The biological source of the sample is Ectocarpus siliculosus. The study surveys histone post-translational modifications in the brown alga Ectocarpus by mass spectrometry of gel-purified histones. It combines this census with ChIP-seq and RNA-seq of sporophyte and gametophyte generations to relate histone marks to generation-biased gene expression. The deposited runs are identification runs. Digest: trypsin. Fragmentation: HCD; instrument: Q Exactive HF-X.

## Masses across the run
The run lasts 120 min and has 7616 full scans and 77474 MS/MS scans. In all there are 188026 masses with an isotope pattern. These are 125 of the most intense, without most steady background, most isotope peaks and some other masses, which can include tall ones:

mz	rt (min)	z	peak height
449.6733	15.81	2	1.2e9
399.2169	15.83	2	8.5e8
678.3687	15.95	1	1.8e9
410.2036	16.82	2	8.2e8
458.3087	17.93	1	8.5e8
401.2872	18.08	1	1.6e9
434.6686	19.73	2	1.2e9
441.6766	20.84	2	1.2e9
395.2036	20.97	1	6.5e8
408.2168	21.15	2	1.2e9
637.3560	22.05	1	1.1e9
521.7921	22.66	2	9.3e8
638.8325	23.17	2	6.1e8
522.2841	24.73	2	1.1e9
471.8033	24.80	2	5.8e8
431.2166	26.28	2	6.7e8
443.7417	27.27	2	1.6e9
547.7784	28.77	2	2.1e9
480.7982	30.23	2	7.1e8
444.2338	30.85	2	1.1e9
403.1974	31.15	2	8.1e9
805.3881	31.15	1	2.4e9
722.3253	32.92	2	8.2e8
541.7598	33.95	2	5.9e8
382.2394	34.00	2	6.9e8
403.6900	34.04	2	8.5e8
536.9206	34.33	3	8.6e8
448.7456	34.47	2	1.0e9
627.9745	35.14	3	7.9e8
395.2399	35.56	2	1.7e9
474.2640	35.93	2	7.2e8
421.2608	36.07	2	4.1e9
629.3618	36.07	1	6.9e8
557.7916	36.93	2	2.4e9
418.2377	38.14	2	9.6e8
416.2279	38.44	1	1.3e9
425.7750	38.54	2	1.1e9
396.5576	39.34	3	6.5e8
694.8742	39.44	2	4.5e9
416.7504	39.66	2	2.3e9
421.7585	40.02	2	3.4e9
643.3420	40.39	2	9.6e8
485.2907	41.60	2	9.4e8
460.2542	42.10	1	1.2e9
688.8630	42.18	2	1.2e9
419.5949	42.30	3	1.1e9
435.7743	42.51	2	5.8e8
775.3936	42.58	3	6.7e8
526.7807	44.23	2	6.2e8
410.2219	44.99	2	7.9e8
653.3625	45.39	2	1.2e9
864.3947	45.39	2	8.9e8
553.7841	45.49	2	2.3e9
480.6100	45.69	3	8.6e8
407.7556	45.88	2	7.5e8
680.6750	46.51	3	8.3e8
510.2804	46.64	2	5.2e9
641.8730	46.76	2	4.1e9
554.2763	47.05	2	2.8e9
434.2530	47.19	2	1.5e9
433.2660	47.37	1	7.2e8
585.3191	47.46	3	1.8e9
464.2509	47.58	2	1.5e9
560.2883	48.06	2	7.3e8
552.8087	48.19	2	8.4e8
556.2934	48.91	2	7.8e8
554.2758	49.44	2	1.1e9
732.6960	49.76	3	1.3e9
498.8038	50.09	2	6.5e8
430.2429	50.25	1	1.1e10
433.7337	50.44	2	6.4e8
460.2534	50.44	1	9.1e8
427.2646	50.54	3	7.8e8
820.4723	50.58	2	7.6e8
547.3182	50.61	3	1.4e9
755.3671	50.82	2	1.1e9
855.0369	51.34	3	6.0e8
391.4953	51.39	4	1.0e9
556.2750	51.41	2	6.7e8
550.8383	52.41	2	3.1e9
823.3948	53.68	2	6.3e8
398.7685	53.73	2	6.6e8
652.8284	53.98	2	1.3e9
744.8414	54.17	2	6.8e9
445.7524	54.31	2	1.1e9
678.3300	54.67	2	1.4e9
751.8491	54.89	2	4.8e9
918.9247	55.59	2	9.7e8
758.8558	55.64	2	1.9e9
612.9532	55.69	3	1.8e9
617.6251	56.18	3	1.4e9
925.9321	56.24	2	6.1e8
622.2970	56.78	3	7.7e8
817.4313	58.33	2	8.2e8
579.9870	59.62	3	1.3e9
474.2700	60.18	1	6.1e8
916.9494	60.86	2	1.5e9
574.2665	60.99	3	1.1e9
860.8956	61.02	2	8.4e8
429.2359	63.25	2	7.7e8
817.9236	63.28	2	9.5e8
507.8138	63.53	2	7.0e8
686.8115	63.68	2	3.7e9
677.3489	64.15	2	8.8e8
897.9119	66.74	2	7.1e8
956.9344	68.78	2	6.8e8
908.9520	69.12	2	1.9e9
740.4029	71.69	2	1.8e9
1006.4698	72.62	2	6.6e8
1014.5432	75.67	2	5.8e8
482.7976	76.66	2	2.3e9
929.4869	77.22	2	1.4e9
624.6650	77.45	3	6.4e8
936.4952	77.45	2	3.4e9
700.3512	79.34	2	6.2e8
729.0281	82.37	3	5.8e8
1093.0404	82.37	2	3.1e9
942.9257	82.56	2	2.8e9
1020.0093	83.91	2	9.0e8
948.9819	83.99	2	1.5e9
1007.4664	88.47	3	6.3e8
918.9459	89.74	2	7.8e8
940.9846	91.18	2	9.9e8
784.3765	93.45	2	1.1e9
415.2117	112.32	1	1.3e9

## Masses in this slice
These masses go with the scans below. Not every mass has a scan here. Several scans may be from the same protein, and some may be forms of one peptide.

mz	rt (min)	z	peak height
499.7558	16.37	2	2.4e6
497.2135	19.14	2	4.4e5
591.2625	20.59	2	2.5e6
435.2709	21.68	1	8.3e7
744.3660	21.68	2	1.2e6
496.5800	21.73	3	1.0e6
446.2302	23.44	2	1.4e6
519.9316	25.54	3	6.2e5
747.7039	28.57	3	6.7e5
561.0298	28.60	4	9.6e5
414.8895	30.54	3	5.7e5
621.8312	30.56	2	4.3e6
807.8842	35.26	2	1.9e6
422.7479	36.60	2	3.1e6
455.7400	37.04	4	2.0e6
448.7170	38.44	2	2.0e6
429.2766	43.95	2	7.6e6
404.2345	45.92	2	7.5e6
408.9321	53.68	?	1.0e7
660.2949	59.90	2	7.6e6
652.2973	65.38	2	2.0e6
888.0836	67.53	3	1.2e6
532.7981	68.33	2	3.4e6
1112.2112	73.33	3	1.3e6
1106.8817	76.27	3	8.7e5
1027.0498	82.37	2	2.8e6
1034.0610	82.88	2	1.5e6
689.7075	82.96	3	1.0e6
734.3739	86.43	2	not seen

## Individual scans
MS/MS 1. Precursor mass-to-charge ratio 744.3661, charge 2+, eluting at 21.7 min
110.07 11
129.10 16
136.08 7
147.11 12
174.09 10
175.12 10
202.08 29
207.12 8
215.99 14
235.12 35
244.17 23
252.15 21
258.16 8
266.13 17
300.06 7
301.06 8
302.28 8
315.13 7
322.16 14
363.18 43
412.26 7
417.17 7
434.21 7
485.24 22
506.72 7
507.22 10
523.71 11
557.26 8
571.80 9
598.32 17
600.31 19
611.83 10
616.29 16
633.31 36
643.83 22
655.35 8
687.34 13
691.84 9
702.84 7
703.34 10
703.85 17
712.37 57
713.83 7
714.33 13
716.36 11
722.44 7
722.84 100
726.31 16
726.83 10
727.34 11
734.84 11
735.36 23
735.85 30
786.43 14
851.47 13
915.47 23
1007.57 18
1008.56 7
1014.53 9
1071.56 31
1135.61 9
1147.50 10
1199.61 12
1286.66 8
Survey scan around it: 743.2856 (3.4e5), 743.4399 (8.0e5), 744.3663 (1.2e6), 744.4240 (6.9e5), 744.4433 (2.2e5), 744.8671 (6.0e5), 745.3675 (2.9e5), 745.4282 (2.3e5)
Peak labels: 712.37 [parent-CH4SO++] | 1071.56 [y10] | 735.85 [parent-NH3++] | 202.08 [b2] | 244.17 [y2] | 915.47 [y8] | 735.36 [parent-H2O++] | 643.83 [y13++] | 600.31 [y12++] | 1007.57 [y10-CH4SO] | 129.10 [y1-H2O] | 786.43 [y7] | 687.34 [y14++] | 851.47 [y8-CH4SO] | 147.11 [y1] | 1199.61 [y12] | 174.09 [a2] | 611.83 [y13-CH4SO++] | 571.80 [y11++] | 1014.53 [y9] | 655.35 [y14-CH4SO++] | 1286.66 [y13] | 412.26 [y4] | 417.17 [b5]
ID: NSSGAGVEAM[Oxidation]RPAPK
Probability correct: 99%
Also possible: none close
From: Uncharacterized protein (Esi_0026_0084, D8LJL2)

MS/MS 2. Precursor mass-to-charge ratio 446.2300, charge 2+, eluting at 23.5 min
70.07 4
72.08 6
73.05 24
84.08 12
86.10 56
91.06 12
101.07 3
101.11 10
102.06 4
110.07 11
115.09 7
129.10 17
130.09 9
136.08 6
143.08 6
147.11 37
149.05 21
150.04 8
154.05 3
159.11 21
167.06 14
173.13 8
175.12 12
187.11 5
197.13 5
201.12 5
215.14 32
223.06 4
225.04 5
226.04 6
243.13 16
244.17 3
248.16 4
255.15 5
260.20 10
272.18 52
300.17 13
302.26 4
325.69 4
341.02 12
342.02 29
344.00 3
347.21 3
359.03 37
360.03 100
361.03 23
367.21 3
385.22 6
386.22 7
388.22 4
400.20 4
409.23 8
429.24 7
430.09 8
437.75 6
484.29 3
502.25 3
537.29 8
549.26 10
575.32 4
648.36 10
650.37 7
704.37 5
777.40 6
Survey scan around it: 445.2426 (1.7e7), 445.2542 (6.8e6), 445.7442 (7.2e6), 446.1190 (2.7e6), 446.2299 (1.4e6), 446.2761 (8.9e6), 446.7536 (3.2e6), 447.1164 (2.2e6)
Peak labels: none made
ID: unidentified

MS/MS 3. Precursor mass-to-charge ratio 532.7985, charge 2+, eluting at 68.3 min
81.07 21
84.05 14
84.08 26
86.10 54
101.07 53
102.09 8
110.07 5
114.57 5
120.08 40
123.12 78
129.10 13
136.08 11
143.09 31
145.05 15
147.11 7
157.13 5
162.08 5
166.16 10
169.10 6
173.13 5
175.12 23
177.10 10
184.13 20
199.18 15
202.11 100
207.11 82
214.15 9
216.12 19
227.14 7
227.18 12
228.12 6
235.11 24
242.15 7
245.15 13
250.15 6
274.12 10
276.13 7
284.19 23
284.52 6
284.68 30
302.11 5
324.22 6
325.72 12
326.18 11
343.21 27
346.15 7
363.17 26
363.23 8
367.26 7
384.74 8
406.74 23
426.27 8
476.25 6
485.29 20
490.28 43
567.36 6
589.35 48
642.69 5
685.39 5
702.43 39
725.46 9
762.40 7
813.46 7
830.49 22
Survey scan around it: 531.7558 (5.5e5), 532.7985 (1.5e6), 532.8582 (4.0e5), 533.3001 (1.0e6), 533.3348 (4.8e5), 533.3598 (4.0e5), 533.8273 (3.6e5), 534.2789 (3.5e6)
Peak labels: 207.11 [a2] | 86.10 [L/I immonium] | 101.07 [Q immonium] | 589.35 [y5] | 490.28 [y4] | 120.08 [F immonium] | 702.43 [y6] | 343.21 [y3] | 363.17 [b3] | 235.11 [b2] | 175.12 [y1] | 830.49 [y7] | 84.05 [Q-NH3 immonium] | 326.18 [y3-NH3] | 813.46 [y7-NH3] | 476.25 [b4]
ID: SFQLVFPAR
Probability correct: 99%
Also possible: none close
From: Uncharacterized protein (Esi_0026_0084, D8LJL2)

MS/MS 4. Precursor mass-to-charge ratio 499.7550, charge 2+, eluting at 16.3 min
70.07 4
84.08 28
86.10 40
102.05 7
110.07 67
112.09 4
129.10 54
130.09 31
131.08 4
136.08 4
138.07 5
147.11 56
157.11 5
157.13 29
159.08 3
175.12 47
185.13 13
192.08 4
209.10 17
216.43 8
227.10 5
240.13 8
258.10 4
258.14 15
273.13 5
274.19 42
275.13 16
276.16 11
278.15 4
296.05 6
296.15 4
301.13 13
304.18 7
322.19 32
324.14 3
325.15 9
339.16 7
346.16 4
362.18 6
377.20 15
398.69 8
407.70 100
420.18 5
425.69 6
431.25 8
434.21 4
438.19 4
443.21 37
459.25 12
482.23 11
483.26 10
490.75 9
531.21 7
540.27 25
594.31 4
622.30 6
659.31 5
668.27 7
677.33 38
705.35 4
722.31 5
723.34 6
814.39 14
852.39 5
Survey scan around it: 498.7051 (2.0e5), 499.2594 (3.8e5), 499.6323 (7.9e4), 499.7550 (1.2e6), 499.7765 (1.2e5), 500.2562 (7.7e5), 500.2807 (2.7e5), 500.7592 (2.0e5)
Peak labels: 407.70 [y6++] | 110.07 [H immonium] | 147.11 [y1] | 129.10 [y1-H2O] | 86.10 [L/I immonium] | 677.33 [y5] | 443.21 [y7++] | 322.19 [b3] | 130.09 [y1-NH3] | 157.13 [a2] | 84.08 [K-NH3 immonium] | 540.27 [y4] | 209.10 [int(AH)] | 275.13 [int(HH)] | 377.20 [y3] | 258.14 [y2-H2O] | 814.39 [y6] | 301.13 [int(HY)] | 185.13 [b2] | 459.25 [b4] | 276.16 [y2] | 490.75 [parent-H2O++] | 431.25 [a4] | 398.69 [y6-H2O++] | 304.18 [b3-H2O] | 102.05 [E immonium] | 339.16 [y5++] | 362.18 [b6++] | 622.30 [b5] | 659.31 [y5-H2O] | 273.13 [int(HY-CO)] | 136.08 [Y immonium] | 705.35 [b6-H2O] | 438.19 [int(HHY)] | 346.16 [int(AHH)] | 594.31 [a5] | 434.21 [y7-H2O++]
ID: LAHHYTEK
Probability correct: 99%
Also possible: none close
From: Lysophospholipase, monoglyceride lipase (Esi_0042_0053, D7G0W7)

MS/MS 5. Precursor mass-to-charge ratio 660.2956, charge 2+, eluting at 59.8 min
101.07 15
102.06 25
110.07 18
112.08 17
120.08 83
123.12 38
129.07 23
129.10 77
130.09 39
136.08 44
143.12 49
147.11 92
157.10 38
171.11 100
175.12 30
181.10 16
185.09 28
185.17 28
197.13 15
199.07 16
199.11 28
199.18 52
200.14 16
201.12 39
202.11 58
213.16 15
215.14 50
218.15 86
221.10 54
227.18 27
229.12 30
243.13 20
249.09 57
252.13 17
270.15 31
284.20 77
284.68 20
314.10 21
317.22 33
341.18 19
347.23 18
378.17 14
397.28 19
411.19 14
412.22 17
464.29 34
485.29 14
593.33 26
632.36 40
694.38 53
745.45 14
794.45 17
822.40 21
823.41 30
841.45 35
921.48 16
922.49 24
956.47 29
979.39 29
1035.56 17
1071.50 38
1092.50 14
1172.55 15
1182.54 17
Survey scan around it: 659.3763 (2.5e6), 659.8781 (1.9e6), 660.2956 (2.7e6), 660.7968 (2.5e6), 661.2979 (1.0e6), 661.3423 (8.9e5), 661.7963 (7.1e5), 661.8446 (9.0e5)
Peak labels: 147.11 [y1] | 218.15 [y2] | 120.08 [F immonium] | 129.10 [y1-H2O] | 249.09 [b2] | 221.10 [a2] | 694.38 [y6] | 201.12 [y2-NH3] | 130.09 [y1-NH3] | 1071.50 [y9] | 841.45 [y7] | 464.29 [y4] | 317.22 [y3] | 956.47 [y8] | 185.09 [b2-CH4SO] | 593.33 [y5] | 102.06 [E immonium] | 412.22 [y7-H2O++] | 200.14 [y2-H2O] | 1172.55 [y10] | 378.17 [int(FTE)]
ID: M[Oxidation]TDDFTEFVAK
Probability correct: 99%
Also possible: none close
From: Lysophospholipase, monoglyceride lipase (Esi_0042_0053, D7G0W7)

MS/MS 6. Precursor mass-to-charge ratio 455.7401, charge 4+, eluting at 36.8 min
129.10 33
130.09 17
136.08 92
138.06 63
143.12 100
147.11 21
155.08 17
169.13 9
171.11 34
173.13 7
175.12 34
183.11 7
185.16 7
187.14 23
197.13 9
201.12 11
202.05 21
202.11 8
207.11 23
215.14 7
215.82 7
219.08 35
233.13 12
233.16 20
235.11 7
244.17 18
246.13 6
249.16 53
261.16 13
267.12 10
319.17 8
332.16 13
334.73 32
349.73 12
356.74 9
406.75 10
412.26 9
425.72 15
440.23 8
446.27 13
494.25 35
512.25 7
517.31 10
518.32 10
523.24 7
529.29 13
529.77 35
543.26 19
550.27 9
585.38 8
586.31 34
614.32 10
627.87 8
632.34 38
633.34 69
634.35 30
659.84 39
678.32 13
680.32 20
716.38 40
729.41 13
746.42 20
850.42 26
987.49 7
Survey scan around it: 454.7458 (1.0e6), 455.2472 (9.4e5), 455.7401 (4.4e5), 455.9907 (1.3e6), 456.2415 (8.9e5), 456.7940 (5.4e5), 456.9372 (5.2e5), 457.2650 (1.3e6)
Peak labels: 143.12 [a2] | 716.38 [y13++] | 659.84 [y12++] | 494.25 [y9++] | 529.77 [y10++] | 171.11 [b2] | 175.12 [y1] | 586.31 [y11++] | 850.42 [y8] | 680.32 [y6] | 543.26 [y5] | 425.72 [y8++] | 332.16 [int(AM[Oxidation]L)] | 319.17 [y3] | 440.23 [y12+++] | 987.49 [y9]
ID: AVAM[Oxidation]LFIAHGLHSHSGR
Probability correct: 99%
Also possible: none close
From: Lysophospholipase, monoglyceride lipase (Esi_0042_0053, D7G0W7)

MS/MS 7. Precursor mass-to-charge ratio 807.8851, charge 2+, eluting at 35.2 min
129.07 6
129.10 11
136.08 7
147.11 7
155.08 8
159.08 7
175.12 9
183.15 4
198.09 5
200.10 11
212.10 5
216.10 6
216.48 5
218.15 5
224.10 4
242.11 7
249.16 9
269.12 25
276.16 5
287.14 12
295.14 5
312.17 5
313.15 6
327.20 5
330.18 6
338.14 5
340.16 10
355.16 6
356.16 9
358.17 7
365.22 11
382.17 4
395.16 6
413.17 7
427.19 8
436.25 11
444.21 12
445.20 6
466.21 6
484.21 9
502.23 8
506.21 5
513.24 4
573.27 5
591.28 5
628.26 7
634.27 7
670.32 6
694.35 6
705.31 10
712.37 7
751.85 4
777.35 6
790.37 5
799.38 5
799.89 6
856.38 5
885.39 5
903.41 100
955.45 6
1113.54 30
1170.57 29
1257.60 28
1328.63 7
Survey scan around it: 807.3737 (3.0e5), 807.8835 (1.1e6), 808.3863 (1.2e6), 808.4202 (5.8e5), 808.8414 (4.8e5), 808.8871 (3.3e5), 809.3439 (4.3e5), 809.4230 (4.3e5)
Peak labels: 903.41 [y8] | 1113.54 [y10] | 1170.57 [y11] | 1257.60 [y12] | 269.12 [b4-H2O] | 287.14 [b4] | 365.22 [int(GPIP)] | 129.10 [y1-H2O] | 200.10 [b3] | 705.31 [y6] | 340.16 [b5-H2O] | 484.21 [b7-H2O] | 155.08 [int(GP)] | 502.23 [b7] | 427.19 [b6-H2O] | 634.27 [y5] | 358.17 [b5] | 147.11 [y1] | 1328.63 [y13] | 628.26 [int(PTAQDD)] | 242.11 [int(SGP)] | 712.37 [b9] | 159.08 [int(AS)] | 330.18 [a5] | 694.35 [b9-H2O] | 445.20 [b6] | 129.07 [b2] | 216.10 [int(GAS)] | 506.21 [y4] | 276.16 [y2] | 885.39 [y8-H2O] | 198.09 [int(GAS-H2O)] | 224.10 [int(SGP-H2O)]
ID: AGASASGPIPTAQDDEK
Probability correct: 99%
Also possible: none close
From: Uncharacterized protein (Esi_0026_0084, D8LJL2)

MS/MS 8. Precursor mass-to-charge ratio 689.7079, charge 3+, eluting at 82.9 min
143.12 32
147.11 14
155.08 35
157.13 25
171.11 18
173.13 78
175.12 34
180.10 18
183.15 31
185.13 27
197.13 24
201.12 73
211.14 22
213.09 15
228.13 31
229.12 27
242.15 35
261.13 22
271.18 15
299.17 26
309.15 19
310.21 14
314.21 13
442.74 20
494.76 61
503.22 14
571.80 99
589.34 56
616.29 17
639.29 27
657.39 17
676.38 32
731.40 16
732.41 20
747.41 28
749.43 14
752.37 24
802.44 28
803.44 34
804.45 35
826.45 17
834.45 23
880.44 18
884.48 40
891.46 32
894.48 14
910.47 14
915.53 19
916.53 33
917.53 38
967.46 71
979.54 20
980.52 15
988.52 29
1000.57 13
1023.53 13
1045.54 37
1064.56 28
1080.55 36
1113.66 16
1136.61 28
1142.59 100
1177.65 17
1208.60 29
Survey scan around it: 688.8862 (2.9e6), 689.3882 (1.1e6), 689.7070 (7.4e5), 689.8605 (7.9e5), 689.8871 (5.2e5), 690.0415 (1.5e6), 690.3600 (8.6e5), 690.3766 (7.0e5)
Peak labels: 1142.59 [y12] | 571.80 [y12++] | 494.76 [y10++] | 589.34 [y5] | 1045.54 [y11] | 175.12 [y1] | 676.38 [y6] | 891.46 [y9] | 988.52 [y10] | 747.41 [y7] | 185.13 [b2] | 157.13 [a2] | 834.45 [y8] | 309.15 [int(PGPG)] | 826.45 [b8] | 271.18 [y2-NH3] | 310.21 [int(PIV)]
ID: LALSGC[Propionamide]PIVPGPGSASPFGLR
Probability correct: 65%
Also possible: none close
From: Lysophospholipase, monoglyceride lipase (Esi_0042_0053, D7G0W7), if the peptide is right

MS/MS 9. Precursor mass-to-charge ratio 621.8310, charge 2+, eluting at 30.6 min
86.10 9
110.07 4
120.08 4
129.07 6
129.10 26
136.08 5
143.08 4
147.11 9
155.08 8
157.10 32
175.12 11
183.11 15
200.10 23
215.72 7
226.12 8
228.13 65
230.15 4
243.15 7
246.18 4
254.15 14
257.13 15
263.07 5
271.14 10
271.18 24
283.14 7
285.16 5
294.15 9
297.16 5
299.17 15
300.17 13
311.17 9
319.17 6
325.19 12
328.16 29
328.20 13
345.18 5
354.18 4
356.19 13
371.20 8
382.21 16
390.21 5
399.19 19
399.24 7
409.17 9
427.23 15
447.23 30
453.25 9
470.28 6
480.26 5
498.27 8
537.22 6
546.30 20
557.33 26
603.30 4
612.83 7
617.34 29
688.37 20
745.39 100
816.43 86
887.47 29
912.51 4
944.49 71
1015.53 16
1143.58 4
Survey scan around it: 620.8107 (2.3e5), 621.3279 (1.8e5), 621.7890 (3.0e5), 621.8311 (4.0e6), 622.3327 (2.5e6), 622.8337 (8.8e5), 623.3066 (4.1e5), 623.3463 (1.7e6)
Peak labels: 745.39 [y9] | 816.43 [y10] | 944.49 [y12] | 228.13 [b3] | 157.10 [b2] | 447.23 [y5] | 887.47 [y11] | 617.34 [y7] | 129.10 [a2] | 271.18 [a4] | 200.10 [int(GAA)] | 546.30 [y6] | 688.37 [y8] | 1015.53 [y13] | 299.17 [b4] | 427.23 [b6] | 257.13 [int(GAAG)] | 356.19 [b5] | 328.20 [a5] | 175.12 [y1] | 271.14 [int(AAGA)] | 498.27 [b7] | 612.83 [parent-H2O++] | 319.17 [y3] | 129.07 [int(GA)] | 285.16 [int(VGAG)] | 390.21 [y4] | 480.26 [b7-H2O] | 143.08 [int(AA)] | 1143.58 [y15]
ID: VGAAGAAGAAVGAGSR
Probability correct: 99%
Also possible: none close
From: Uncharacterized protein (Esi_0026_0084, D8LJL2)

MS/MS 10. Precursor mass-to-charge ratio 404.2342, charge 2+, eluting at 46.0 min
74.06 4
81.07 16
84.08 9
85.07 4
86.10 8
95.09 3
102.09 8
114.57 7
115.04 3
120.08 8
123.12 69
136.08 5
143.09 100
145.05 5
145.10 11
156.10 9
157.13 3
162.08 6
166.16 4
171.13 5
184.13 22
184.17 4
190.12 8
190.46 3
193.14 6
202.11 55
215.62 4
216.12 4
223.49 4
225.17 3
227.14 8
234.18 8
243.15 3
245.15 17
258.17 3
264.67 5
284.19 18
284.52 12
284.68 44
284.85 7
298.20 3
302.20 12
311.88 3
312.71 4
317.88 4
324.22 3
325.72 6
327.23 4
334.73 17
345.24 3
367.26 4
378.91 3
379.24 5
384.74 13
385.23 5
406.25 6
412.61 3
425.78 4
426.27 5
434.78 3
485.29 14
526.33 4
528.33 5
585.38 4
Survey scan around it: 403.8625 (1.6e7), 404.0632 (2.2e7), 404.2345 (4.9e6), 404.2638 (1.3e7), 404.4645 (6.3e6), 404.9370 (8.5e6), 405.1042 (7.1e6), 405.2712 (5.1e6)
Peak labels: none made
ID: unknown

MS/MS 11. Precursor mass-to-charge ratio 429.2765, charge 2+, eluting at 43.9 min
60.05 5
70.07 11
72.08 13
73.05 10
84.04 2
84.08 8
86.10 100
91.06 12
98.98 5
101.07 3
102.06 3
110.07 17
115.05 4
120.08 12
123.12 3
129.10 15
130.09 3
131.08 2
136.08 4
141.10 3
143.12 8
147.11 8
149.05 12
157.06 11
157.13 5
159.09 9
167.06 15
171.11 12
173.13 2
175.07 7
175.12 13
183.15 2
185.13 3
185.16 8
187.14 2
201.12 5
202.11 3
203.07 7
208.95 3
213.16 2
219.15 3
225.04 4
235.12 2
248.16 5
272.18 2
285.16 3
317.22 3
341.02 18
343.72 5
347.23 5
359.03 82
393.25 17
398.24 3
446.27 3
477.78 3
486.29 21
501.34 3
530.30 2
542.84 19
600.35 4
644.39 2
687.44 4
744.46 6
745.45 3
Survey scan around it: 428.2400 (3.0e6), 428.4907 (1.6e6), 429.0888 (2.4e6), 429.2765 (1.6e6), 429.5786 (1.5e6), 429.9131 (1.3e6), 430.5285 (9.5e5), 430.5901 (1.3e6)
Peak labels: 86.10 [L/I immonium] | 129.10 [y1-H2O] | 72.08 [V immonium] | 171.11 [b2] | 143.12 [a2] | 84.08 [K-NH3 immonium] | 147.11 [y1] | 744.46 [y8] | 347.23 [y3] | 248.16 [y2] | 687.44 [y7] | 285.16 [b4] | 130.09 [y1-NH3] | 398.24 [b5]
ID: LGGGLIVTK
Probability correct: 99%
Also possible: none close
From: Uncharacterized protein (Esi_0026_0084, D8LJL2)

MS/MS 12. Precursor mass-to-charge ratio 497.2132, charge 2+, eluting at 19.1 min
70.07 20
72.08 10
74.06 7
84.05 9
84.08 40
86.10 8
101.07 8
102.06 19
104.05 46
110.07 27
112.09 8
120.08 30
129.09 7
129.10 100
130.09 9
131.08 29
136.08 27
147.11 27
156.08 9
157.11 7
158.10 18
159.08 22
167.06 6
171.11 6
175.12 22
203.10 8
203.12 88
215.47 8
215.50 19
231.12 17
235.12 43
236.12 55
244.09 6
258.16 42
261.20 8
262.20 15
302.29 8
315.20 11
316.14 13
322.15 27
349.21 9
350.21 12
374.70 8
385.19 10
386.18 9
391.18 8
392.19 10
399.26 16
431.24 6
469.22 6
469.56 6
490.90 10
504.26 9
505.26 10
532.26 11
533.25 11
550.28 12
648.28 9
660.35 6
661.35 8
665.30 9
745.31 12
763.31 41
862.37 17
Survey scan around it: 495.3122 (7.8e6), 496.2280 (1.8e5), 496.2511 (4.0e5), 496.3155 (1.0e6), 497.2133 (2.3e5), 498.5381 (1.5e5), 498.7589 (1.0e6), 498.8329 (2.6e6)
Peak labels: 129.10 [y1-H2O] | 203.12 [a2] | 104.05 [M immonium] | 763.31 [y6] | 84.08 [K-NH3 immonium] | 147.11 [y1] | 102.06 [E immonium] | 862.37 [y7] | 231.12 [b2] | 745.31 [y6-H2O] | 72.08 [V immonium] | 648.28 [y5] | 130.09 [y1-NH3] | 84.05 [E-H2O immonium] | 391.18 [y3] | 101.07 [Q immonium]
ID: MVDQEEDK
Probability correct: 99%
Also possible: none close
From: Lysophospholipase, monoglyceride lipase (Esi_0042_0053, D7G0W7)

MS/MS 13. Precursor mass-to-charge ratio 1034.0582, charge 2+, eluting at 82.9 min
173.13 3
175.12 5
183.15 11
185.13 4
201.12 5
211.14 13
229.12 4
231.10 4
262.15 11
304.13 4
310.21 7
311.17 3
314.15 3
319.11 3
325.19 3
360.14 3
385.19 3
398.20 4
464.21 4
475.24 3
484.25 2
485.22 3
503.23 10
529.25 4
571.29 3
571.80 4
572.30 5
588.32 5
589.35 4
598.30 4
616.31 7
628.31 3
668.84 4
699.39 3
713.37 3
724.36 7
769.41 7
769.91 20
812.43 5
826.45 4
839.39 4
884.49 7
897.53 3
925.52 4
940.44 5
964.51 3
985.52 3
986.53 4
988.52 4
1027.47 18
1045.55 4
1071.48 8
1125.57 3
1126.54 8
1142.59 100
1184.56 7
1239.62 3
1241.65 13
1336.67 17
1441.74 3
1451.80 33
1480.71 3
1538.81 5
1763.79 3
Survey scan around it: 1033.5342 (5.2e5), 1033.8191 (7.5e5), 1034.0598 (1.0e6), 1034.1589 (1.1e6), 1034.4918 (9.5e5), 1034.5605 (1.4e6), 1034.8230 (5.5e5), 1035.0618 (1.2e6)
Peak labels: 1142.59 [y12] | 1451.80 [y15] | 211.14 [int(PI)] | 1241.65 [y13] | 183.15 [int(PI-CO)] | 310.21 [int(PIV)] | 616.31 [b6] | 201.12 [int(LS)] | 175.12 [y1] | 572.30 [y12++ isotope] | 588.32 [a6] | 598.30 [b6-H2O] | 571.80 [y12++] | 1045.55 [y11] | 925.52 [b9] | 589.35 [y5] | 826.45 [b8] | 988.52 [y10] | 185.13 [b2] | 713.37 [b7] | 385.19 [int(C[Propionamide]PI)] | 173.13 [int(LS-CO)] | 1125.57 [y12-NH3] | 897.53 [a9] | 319.11 [int(SGC[Propionamide])]
ID: LALSGC[Propionamide]PIVPGPGSASPFGLR
Probability correct: 35%
Also possible: none close
From: Lysophospholipase, monoglyceride lipase (Esi_0042_0053, D7G0W7), if the peptide is right

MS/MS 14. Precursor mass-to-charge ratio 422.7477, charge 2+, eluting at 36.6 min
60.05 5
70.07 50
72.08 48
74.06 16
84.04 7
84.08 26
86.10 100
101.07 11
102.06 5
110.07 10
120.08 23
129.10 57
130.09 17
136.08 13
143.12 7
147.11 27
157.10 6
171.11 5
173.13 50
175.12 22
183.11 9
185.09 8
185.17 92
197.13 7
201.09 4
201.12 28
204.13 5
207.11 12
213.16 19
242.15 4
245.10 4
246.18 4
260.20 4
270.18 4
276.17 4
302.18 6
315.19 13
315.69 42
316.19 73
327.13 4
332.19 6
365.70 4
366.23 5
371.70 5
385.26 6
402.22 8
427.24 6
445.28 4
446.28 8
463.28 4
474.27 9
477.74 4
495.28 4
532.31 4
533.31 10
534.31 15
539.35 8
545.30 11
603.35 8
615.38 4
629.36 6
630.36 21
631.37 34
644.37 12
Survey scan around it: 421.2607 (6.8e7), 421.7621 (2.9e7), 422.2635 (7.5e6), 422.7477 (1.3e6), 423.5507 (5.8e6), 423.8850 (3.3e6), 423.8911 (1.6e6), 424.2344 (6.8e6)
Peak labels: 86.10 [L/I immonium] | 173.13 [a2] | 72.08 [V immonium] | 201.12 [b2] | 175.12 [y1] | 74.06 [a1] | 644.37 [y6] | 545.30 [y5] | 183.11 [b2-H2O] | 474.27 [y4] | 270.18 [int(VVA)] | 242.15 [int(VAA)]
ID: TVVAALDR
Probability correct: 95%
Also possible: none close
From: Lysophospholipase, monoglyceride lipase (Esi_0042_0053, D7G0W7)

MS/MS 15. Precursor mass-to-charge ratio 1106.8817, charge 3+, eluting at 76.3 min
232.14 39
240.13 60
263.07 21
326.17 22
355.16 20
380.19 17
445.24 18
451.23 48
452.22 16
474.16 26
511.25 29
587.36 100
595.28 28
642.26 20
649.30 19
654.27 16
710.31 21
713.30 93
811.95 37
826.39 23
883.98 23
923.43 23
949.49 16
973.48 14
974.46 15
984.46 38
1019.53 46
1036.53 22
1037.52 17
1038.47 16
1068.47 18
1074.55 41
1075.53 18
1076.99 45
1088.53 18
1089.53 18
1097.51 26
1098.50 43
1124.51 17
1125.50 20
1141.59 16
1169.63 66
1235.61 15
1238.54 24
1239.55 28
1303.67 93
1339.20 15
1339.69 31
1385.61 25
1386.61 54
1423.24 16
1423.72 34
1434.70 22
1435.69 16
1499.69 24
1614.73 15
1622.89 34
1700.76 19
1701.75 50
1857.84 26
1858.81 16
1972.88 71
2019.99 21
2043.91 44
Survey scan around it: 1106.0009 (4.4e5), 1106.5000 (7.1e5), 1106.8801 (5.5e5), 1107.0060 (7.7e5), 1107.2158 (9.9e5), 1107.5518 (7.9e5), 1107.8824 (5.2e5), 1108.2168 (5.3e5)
Peak labels: 587.36 [y5] | 1303.67 [y25++] | 713.30 [b8] | 1169.63 [y11] | 240.13 [int(PAA)] | 451.23 [int(PGGPAA)] | 1019.53 [y31+++] | 811.95 [y15++] | 1622.89 [y15] | 1339.69 [y26++ isotope] | 511.25 [int(PLDQG)] | 474.16 [b5] | 923.43 [b10] | 326.17 [int(PLD)] | 263.07 [b2] | 642.26 [b7] | 649.30 [b8-CH4SO] | 380.19 [int(PGGPA)] | 1038.47 [b11] | 1423.24 [y28++] | 1339.20 [y26++] | 974.46 [b11-CH4SO]
ID: M[Oxidation]DPGGPAAPLDQGALSSDPEVKPEAAVDPLMVK
Probability correct: 90%
Also possible: none close
From: Lysophospholipase, monoglyceride lipase (Esi_0042_0053, D7G0W7)

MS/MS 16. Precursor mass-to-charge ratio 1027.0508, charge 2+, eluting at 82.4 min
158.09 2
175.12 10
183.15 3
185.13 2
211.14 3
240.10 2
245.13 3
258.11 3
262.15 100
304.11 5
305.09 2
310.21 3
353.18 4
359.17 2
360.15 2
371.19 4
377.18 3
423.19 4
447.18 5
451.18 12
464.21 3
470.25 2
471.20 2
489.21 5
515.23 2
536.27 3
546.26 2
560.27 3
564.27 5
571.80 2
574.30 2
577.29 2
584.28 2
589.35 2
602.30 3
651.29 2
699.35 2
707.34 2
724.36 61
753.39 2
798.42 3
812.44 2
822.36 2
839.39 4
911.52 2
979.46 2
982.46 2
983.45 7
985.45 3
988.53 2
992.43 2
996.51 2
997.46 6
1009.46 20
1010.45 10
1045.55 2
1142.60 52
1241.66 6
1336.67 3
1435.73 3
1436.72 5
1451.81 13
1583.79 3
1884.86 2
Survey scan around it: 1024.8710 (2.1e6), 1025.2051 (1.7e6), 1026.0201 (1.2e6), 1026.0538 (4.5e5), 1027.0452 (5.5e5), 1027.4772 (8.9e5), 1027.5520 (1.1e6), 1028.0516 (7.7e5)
Peak labels: 1142.60 [y12] | 1451.81 [y15] | 175.12 [y1] | 1241.66 [y13] | 602.30 [b6] | 310.21 [int(PIV)] | 571.80 [y12++] | 699.35 [b7] | 158.09 [y1-NH3] | 911.52 [b9] | 988.53 [y10] | 812.44 [b8] | 305.09 [int(SGC[Carbamidomethyl])] | 574.30 [a6] | 584.28 [b6-H2O] | 1045.55 [y11] | 185.13 [b2] | 589.35 [y5]
ID: LALSGC[Carbamidomethyl]PIVPGPGSASPFGLR
Probability correct: 90%
Also possible: none close
From: Lysophospholipase, monoglyceride lipase (Esi_0042_0053, D7G0W7)

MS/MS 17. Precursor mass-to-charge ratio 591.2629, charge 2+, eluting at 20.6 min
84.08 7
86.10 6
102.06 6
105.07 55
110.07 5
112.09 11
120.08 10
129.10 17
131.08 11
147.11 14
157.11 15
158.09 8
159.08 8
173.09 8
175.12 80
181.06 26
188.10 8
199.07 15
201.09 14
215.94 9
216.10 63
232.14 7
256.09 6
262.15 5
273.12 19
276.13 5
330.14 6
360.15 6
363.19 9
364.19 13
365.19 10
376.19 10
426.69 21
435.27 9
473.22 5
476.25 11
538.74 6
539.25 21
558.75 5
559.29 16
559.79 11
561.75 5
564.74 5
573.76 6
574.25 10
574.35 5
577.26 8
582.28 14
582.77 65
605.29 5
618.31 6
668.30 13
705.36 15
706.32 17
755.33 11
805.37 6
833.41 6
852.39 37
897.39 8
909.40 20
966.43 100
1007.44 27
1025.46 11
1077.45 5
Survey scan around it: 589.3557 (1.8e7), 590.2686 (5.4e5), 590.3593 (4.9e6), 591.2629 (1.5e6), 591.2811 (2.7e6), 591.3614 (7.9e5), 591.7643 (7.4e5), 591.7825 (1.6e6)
Peak labels: 966.43 [y9] | 175.12 [y1] | 216.10 [b2] | 852.39 [y7] | 539.25 [y4] | 426.69 [y7++] | 909.40 [y8] | 273.12 [b3] | 199.07 [b2-NH3] | 157.11 [y1-H2O] | 668.30 [y5] | 112.09 [R-NH3 immonium] | 755.33 [y6] | 376.19 [y3] | 158.09 [y1-NH3] | 188.10 [a2] | 538.74 [y10-H2O++] | 102.06 [E immonium] | 330.14 [b4] | 256.09 [b3-NH3] | 262.15 [y2] | 1077.45 [y10-NH3]
ID: SQGGPSEYNSR
Probability correct: 99%
Also possible: none close
From: Uncharacterized protein (Esi_0026_0084, D8LJL2)
Probably co-isolated: RQYEEVSDR (2+, m/z 591.28): 476.25 [y4] | 605.29 [y5] | 706.32 [b5] | 1007.44 [b8] | 1025.46 [y8]

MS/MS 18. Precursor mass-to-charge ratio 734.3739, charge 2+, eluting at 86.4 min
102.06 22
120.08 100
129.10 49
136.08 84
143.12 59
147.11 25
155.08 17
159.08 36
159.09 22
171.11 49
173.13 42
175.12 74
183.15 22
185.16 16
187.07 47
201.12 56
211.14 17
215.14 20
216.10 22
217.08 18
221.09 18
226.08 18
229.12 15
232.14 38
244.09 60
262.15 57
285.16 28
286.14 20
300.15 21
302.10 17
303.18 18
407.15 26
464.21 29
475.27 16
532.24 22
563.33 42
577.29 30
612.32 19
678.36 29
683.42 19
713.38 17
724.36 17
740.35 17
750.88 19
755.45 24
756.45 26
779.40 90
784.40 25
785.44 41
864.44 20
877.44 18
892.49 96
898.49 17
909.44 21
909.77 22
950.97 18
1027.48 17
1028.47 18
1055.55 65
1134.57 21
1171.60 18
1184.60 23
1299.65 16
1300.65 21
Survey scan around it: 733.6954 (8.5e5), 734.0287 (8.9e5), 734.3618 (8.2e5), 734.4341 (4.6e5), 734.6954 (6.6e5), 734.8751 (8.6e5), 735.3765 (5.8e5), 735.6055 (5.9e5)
Peak labels: none made
ID: no reliable match

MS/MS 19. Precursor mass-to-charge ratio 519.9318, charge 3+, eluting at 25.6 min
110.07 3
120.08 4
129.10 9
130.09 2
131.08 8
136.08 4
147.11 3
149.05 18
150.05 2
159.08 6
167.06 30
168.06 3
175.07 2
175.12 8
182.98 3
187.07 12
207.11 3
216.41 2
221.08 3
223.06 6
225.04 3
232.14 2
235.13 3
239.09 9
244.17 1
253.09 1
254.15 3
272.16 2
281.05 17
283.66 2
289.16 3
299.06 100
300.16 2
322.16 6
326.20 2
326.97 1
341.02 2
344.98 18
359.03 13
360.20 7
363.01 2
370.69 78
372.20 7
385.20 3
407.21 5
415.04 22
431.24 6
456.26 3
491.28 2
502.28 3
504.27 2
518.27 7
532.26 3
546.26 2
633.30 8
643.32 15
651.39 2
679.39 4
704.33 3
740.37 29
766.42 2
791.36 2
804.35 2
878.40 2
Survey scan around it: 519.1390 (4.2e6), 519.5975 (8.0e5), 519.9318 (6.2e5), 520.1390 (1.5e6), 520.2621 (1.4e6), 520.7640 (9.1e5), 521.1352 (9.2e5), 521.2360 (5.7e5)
Peak labels: 633.30 [y7] | 175.12 [y1] | 372.20 [b3] | 518.27 [y6] | 360.20 [y4] | 431.24 [y5] | 679.39 [b6] | 289.16 [y3] | 704.33 [y8] | 235.13 [b4++] | 791.36 [y9] | 878.40 [y10] | 283.66 [b5++] | 232.14 [y2] | 766.42 [b7]
ID: SRQPPLSSADSAAGGR isolated at M+1
Probability correct: 90%
Also possible: none close
From: Uncharacterized protein (Esi_0026_0084, D8LJL2)

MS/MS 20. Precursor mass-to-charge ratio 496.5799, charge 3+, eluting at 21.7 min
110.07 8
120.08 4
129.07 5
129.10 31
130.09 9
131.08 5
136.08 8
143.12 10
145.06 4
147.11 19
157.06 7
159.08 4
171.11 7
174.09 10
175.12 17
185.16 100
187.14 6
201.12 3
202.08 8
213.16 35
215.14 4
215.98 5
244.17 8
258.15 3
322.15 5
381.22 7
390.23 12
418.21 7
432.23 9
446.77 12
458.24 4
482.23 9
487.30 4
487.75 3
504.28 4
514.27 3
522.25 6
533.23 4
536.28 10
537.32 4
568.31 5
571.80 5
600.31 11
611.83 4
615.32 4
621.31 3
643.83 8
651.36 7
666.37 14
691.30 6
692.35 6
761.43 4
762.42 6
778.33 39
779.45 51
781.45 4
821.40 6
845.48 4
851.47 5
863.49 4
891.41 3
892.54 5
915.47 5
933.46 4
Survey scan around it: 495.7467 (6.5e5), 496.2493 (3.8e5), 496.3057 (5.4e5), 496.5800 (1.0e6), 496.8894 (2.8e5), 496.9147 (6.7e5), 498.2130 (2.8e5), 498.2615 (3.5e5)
Same neutral mass as scan 1, in a different charge state and at about the same time. Shared peaks include that scan's b2, y1, y2, y8, y11++, y12++ and y13++.
Peak labels: 129.10 [y1-H2O] | 147.11 [y1] | 600.31 [y12++] | 536.28 [y10++] | 174.09 [a2] | 130.09 [y1-NH3] | 643.83 [y13++] | 202.08 [b2] | 244.17 [y2] | 851.47 [y8-CH4SO] | 915.47 [y8] | 568.31 [y12-CH4SO++] | 571.80 [y11++] | 458.24 [y8++] | 611.83 [y13-CH4SO++]
ID: NSSGAGVEAM[Oxidation]RPAPK
Probability correct: 99%
Also possible: none close
From: Uncharacterized protein (Esi_0026_0084, D8LJL2)

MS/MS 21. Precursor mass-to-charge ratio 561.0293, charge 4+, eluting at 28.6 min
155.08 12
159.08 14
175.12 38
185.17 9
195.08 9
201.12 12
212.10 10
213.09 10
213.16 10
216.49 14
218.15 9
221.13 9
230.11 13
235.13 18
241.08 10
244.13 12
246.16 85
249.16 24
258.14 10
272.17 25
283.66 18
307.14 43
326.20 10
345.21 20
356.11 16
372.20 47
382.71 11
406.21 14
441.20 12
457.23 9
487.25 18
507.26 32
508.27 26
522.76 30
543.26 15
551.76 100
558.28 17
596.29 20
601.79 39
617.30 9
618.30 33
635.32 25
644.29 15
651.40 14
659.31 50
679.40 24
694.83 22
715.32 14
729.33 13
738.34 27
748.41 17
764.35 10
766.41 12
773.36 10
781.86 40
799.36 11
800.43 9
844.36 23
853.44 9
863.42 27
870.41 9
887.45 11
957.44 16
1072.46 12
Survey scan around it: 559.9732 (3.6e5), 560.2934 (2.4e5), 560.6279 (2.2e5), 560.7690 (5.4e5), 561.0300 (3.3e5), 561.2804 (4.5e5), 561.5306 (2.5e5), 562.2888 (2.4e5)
Peak labels: 246.16 [y2] | 659.31 [y13++] | 372.20 [b3] | 781.86 [y16++] | 601.79 [y12++] | 175.12 [y1] | 522.76 [y10++] | 738.34 [y15++] | 679.40 [b6] | 694.83 [y14++] | 487.25 [y9++] | 235.13 [b4++] | 283.66 [b5++] | 558.28 [y11++] | 748.41 [b7-H2O] | 651.40 [a6] | 159.08 [int(SA)] | 230.11 [int(SAA)] | 729.33 [y15-H2O++] | 201.12 [int(LS)] | 766.41 [b7] | 773.36 [y16-NH3++] | 212.10 [int(SAA-H2O)] | 853.44 [b8]
ID: SRQPPLSSADSAAGGRENVDAR
Probability correct: 99%
Also possible: none close
From: Uncharacterized protein (Esi_0026_0084, D8LJL2)

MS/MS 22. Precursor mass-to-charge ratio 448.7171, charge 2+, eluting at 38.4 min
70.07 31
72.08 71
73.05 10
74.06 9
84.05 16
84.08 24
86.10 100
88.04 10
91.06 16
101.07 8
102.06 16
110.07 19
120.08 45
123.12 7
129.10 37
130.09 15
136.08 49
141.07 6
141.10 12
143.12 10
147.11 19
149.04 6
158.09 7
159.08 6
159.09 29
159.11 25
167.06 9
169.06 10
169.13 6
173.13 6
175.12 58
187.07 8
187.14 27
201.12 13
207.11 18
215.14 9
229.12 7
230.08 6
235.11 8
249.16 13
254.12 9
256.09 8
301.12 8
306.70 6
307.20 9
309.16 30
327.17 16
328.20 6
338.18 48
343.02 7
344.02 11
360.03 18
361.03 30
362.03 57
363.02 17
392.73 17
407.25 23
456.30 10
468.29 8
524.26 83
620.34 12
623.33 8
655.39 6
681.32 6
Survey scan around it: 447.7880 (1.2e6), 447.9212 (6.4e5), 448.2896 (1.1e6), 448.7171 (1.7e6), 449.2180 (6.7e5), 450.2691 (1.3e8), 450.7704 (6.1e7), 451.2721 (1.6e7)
Peak labels: 524.26 [y3] | 72.08 [V immonium] | 175.12 [y1] | 136.08 [Y immonium] | 338.18 [y2] | 159.09 [W immonium] | 102.06 [a1] | 84.05 [E-H2O immonium] | 169.06 [b2-H2O] | 187.07 [b2] | 623.33 [y4] | 256.09 [b3-H2O] | 158.09 [y1-NH3] | 159.08 [a2]
ID: EGSVWYR
Probability correct: 98%
Also possible: none close
From: Lysophospholipase, monoglyceride lipase (Esi_0042_0053, D7G0W7)

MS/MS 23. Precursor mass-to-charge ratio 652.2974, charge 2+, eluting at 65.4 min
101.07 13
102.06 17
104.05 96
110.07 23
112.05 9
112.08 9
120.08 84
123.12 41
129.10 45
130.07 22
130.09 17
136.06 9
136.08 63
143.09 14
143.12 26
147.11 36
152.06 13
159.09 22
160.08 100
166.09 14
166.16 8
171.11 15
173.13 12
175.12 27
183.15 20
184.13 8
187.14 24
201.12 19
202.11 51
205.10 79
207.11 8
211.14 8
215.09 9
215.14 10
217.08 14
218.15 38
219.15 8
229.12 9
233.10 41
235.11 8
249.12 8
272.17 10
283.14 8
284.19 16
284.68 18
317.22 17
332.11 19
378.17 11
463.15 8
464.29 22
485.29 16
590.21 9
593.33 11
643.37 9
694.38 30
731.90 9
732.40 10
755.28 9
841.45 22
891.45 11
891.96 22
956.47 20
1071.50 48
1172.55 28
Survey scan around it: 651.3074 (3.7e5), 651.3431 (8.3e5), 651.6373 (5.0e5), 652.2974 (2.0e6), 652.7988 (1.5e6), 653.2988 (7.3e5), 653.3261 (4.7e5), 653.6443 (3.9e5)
Relative to scan 5, the neutral mass is about 16.00 Da lighter. The peaks in common include scan 5's y3, y4, y5, y6, y7, y8, y9 and y10. Moved by the same mass: scan 5's b2 to 233.10.
Peak labels: 104.05 [M immonium] | 120.08 [F immonium] | 205.10 [a2] | 1071.50 [y9] | 129.10 [y1-H2O] | 233.10 [b2] | 218.15 [y2] | 147.11 [y1] | 694.38 [y6] | 1172.55 [y10] | 143.12 [int(VA-CO)] | 464.29 [y4] | 841.45 [y7] | 956.47 [y8] | 201.12 [y2-NH3] | 332.11 [int(TDD)] | 130.09 [y1-NH3] | 317.22 [y3] | 102.06 [E immonium] | 171.11 [int(VA)] | 217.08 [int(TD)] | 378.17 [int(FTE)] | 593.33 [y5] | 215.09 [b2-H2O] | 463.15 [b4] | 249.12 [int(FT)]
ID: MTDDFTEFVAK
Probability correct: 99%
Also possible: none close
From: Lysophospholipase, monoglyceride lipase (Esi_0042_0053, D7G0W7)

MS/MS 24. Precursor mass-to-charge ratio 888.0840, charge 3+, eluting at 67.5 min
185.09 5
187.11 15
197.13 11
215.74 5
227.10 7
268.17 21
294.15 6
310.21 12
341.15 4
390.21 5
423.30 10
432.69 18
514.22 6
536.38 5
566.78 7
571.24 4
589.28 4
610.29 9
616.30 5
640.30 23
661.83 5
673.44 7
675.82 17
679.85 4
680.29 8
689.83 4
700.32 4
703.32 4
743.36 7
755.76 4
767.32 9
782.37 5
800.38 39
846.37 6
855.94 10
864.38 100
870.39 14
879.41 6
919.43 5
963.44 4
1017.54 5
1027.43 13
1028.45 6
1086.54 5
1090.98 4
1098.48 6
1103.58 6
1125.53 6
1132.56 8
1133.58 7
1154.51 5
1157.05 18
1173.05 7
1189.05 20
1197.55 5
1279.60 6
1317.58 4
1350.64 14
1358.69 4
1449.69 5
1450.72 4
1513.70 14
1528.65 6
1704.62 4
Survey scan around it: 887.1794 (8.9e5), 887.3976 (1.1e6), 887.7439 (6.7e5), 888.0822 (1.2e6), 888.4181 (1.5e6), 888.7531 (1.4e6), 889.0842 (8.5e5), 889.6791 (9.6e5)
Peak labels: 864.38 [y8] | 800.38 [y8-CH4SO] | 268.17 [b3-H2O] | 1189.05 [y22++] | 432.69 [y8++] | 187.11 [b2] | 1027.43 [y9] | 310.21 [int(PVL)] | 423.30 [int(PVLL)] | 767.32 [y7] | 680.29 [y6] | 673.44 [int(PVLLIH)] | 846.37 [y8-H2O] | 1098.48 [y10] | 294.15 [y2] | 514.22 [y9++] | 536.38 [int(PVLLI)] | 963.44 [y9-CH4SO] | 571.24 [int(PSGAEE)] | 703.32 [y7-CH4SO] | 1704.62 [y16] | 1090.98 [y20++]
ID: VSVPVLLIHGGDDDM[Oxidation]AYPSGAEEM[Oxidation]K
Probability correct: 90%
Also possible: none close
From: Lysophospholipase, monoglyceride lipase (Esi_0042_0053, D7G0W7)

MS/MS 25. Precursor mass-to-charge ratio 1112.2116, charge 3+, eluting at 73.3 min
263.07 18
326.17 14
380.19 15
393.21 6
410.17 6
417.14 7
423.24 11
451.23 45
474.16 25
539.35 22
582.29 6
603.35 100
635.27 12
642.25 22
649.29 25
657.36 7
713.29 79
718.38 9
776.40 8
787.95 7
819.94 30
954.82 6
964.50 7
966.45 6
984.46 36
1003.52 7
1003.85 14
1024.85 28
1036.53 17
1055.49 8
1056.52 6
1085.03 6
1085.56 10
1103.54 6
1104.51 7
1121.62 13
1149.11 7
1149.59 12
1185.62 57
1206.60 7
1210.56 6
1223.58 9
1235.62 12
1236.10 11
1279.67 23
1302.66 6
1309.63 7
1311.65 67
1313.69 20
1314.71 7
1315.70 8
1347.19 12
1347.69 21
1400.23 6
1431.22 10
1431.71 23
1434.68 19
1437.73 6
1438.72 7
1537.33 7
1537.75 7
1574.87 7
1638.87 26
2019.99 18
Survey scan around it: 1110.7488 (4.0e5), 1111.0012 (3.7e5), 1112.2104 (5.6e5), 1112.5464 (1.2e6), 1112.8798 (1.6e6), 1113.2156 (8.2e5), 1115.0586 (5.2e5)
Against scan 15, this peptide measures about 15.99 Da heavier. Recurring here: scan 15's b2, b5, b7 and b8. Moved by the same mass, divided by the ion's charge: that scan's y5 to 603.35, y11 to 1185.62, y15 to 1638.87, y15++ to 819.94, y25++ to 1311.65.
Peak labels: 603.35 [y5] | 713.29 [b8] | 1311.65 [y25++] | 1185.62 [y11] | 451.23 [int(PGGPAA)] | 819.94 [y15++] | 1024.85 [y31+++] | 1638.87 [y15] | 649.29 [b8-CH4SO] | 474.16 [b5] | 1279.67 [y25-CH4SO++] | 1431.71 [y28++ isotope] | 642.25 [b7] | 539.35 [y5-CH4SO] | 1347.69 [y26++ isotope] | 263.07 [b2] | 380.19 [int(PGGPA)] | 326.17 [int(PLD)] | 1121.62 [y11-CH4SO] | 1347.19 [y26++] | 1431.22 [y28++] | 718.38 [y6] | 657.36 [y12++] | 1574.87 [y15-CH4SO] | 1206.60 [y23++] | 964.50 [y18++] | 417.14 [b4] | 787.95 [y15-CH4SO++] | 1302.66 [y25-H2O++] | 410.17 [b5-CH4SO] | 393.21 [y3] | 582.29 [int(PLDQGA)]
ID: M[Oxidation]DPGGPAAPLDQGALSSDPEVKPEAAVDPLM[Oxidation]VK
Probability correct: 90%
Also possible: none close
From: Lysophospholipase, monoglyceride lipase (Esi_0042_0053, D7G0W7)

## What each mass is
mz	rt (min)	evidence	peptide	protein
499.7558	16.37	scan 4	LAHHYTEK	Lysophospholipase, monoglyceride lipase (D7G0W7)
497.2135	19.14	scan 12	MVDQEEDK	Lysophospholipase, monoglyceride lipase (D7G0W7)
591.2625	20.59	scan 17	SQGGPSEYNSR	Uncharacterized protein (D8LJL2)
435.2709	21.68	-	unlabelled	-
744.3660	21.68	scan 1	NSSGAGVEAM[Oxidation]RPAPK	Uncharacterized protein (D8LJL2)
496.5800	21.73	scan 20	NSSGAGVEAM[Oxidation]RPAPK	Uncharacterized protein (D8LJL2)
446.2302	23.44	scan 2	unlabelled	-
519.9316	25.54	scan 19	SRQPPLSSADSAAGGR isolated at M+1	Uncharacterized protein (D8LJL2)
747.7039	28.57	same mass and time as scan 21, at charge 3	SRQPPLSSADSAAGGRENVDAR	Uncharacterized protein (D8LJL2)
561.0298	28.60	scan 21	SRQPPLSSADSAAGGRENVDAR	Uncharacterized protein (D8LJL2)
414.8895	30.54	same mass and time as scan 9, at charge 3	VGAAGAAGAAVGAGSR	Uncharacterized protein (D8LJL2)
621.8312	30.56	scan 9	VGAAGAAGAAVGAGSR	Uncharacterized protein (D8LJL2)
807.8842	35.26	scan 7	AGASASGPIPTAQDDEK	Uncharacterized protein (D8LJL2)
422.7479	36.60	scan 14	TVVAALDR	Lysophospholipase, monoglyceride lipase (D7G0W7)
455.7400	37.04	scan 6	AVAM[Oxidation]LFIAHGLHSHSGR	Lysophospholipase, monoglyceride lipase (D7G0W7)
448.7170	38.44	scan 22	EGSVWYR	Lysophospholipase, monoglyceride lipase (D7G0W7)
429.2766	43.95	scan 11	LGGGLIVTK	Uncharacterized protein (D8LJL2)
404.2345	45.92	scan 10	unlabelled	-
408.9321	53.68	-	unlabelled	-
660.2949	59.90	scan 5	M[Oxidation]TDDFTEFVAK	Lysophospholipase, monoglyceride lipase (D7G0W7)
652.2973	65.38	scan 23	MTDDFTEFVAK	Lysophospholipase, monoglyceride lipase (D7G0W7)
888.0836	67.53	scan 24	VSVPVLLIHGGDDDM[Oxidation]AYPSGAEEM[Oxidation]K	Lysophospholipase, monoglyceride lipase (D7G0W7)
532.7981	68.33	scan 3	SFQLVFPAR	Uncharacterized protein (D8LJL2)
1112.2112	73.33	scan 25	M[Oxidation]DPGGPAAPLDQGALSSDPEVKPEAAVDPLM[Oxidation]VK	Lysophospholipase, monoglyceride lipase (D7G0W7)
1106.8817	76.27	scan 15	M[Oxidation]DPGGPAAPLDQGALSSDPEVKPEAAVDPLMVK	Lysophospholipase, monoglyceride lipase (D7G0W7)
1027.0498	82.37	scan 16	LALSGC[Carbamidomethyl]PIVPGPGSASPFGLR	Lysophospholipase, monoglyceride lipase (D7G0W7)
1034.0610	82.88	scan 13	LALSGC[Propionamide]PIVPGPGSASPFGLR (only a guess)	Lysophospholipase, monoglyceride lipase (D7G0W7), if the peptide is right
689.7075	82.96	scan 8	LALSGC[Propionamide]PIVPGPGSASPFGLR (uncertain)	Lysophospholipase, monoglyceride lipase (D7G0W7), if the peptide is right
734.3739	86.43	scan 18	unlabelled	-

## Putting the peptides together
- Scans 1, 3, 7, 9, 11, 17, 19, 20 and 21: 8 peptides of Uncharacterized protein (Esi_0026_0084, D8LJL2). These scans cover residues 60-76, 116-137, 157-171, 179-205, 239-247 and 319-327 of its 355 residues.
- Scans 4, 5, 6, 12, 14, 15, 16, 22, 23, 24 and 25: 9 peptides of Lysophospholipase, monoglyceride lipase (Esi_0042_0053, D7G0W7). These scans cover residues 61-67, 75-91, 95-102, 137-155, 191-211, 233-265, 290-314 and 344-351 of its 361 residues. Scans 8 and 13 may belong here too.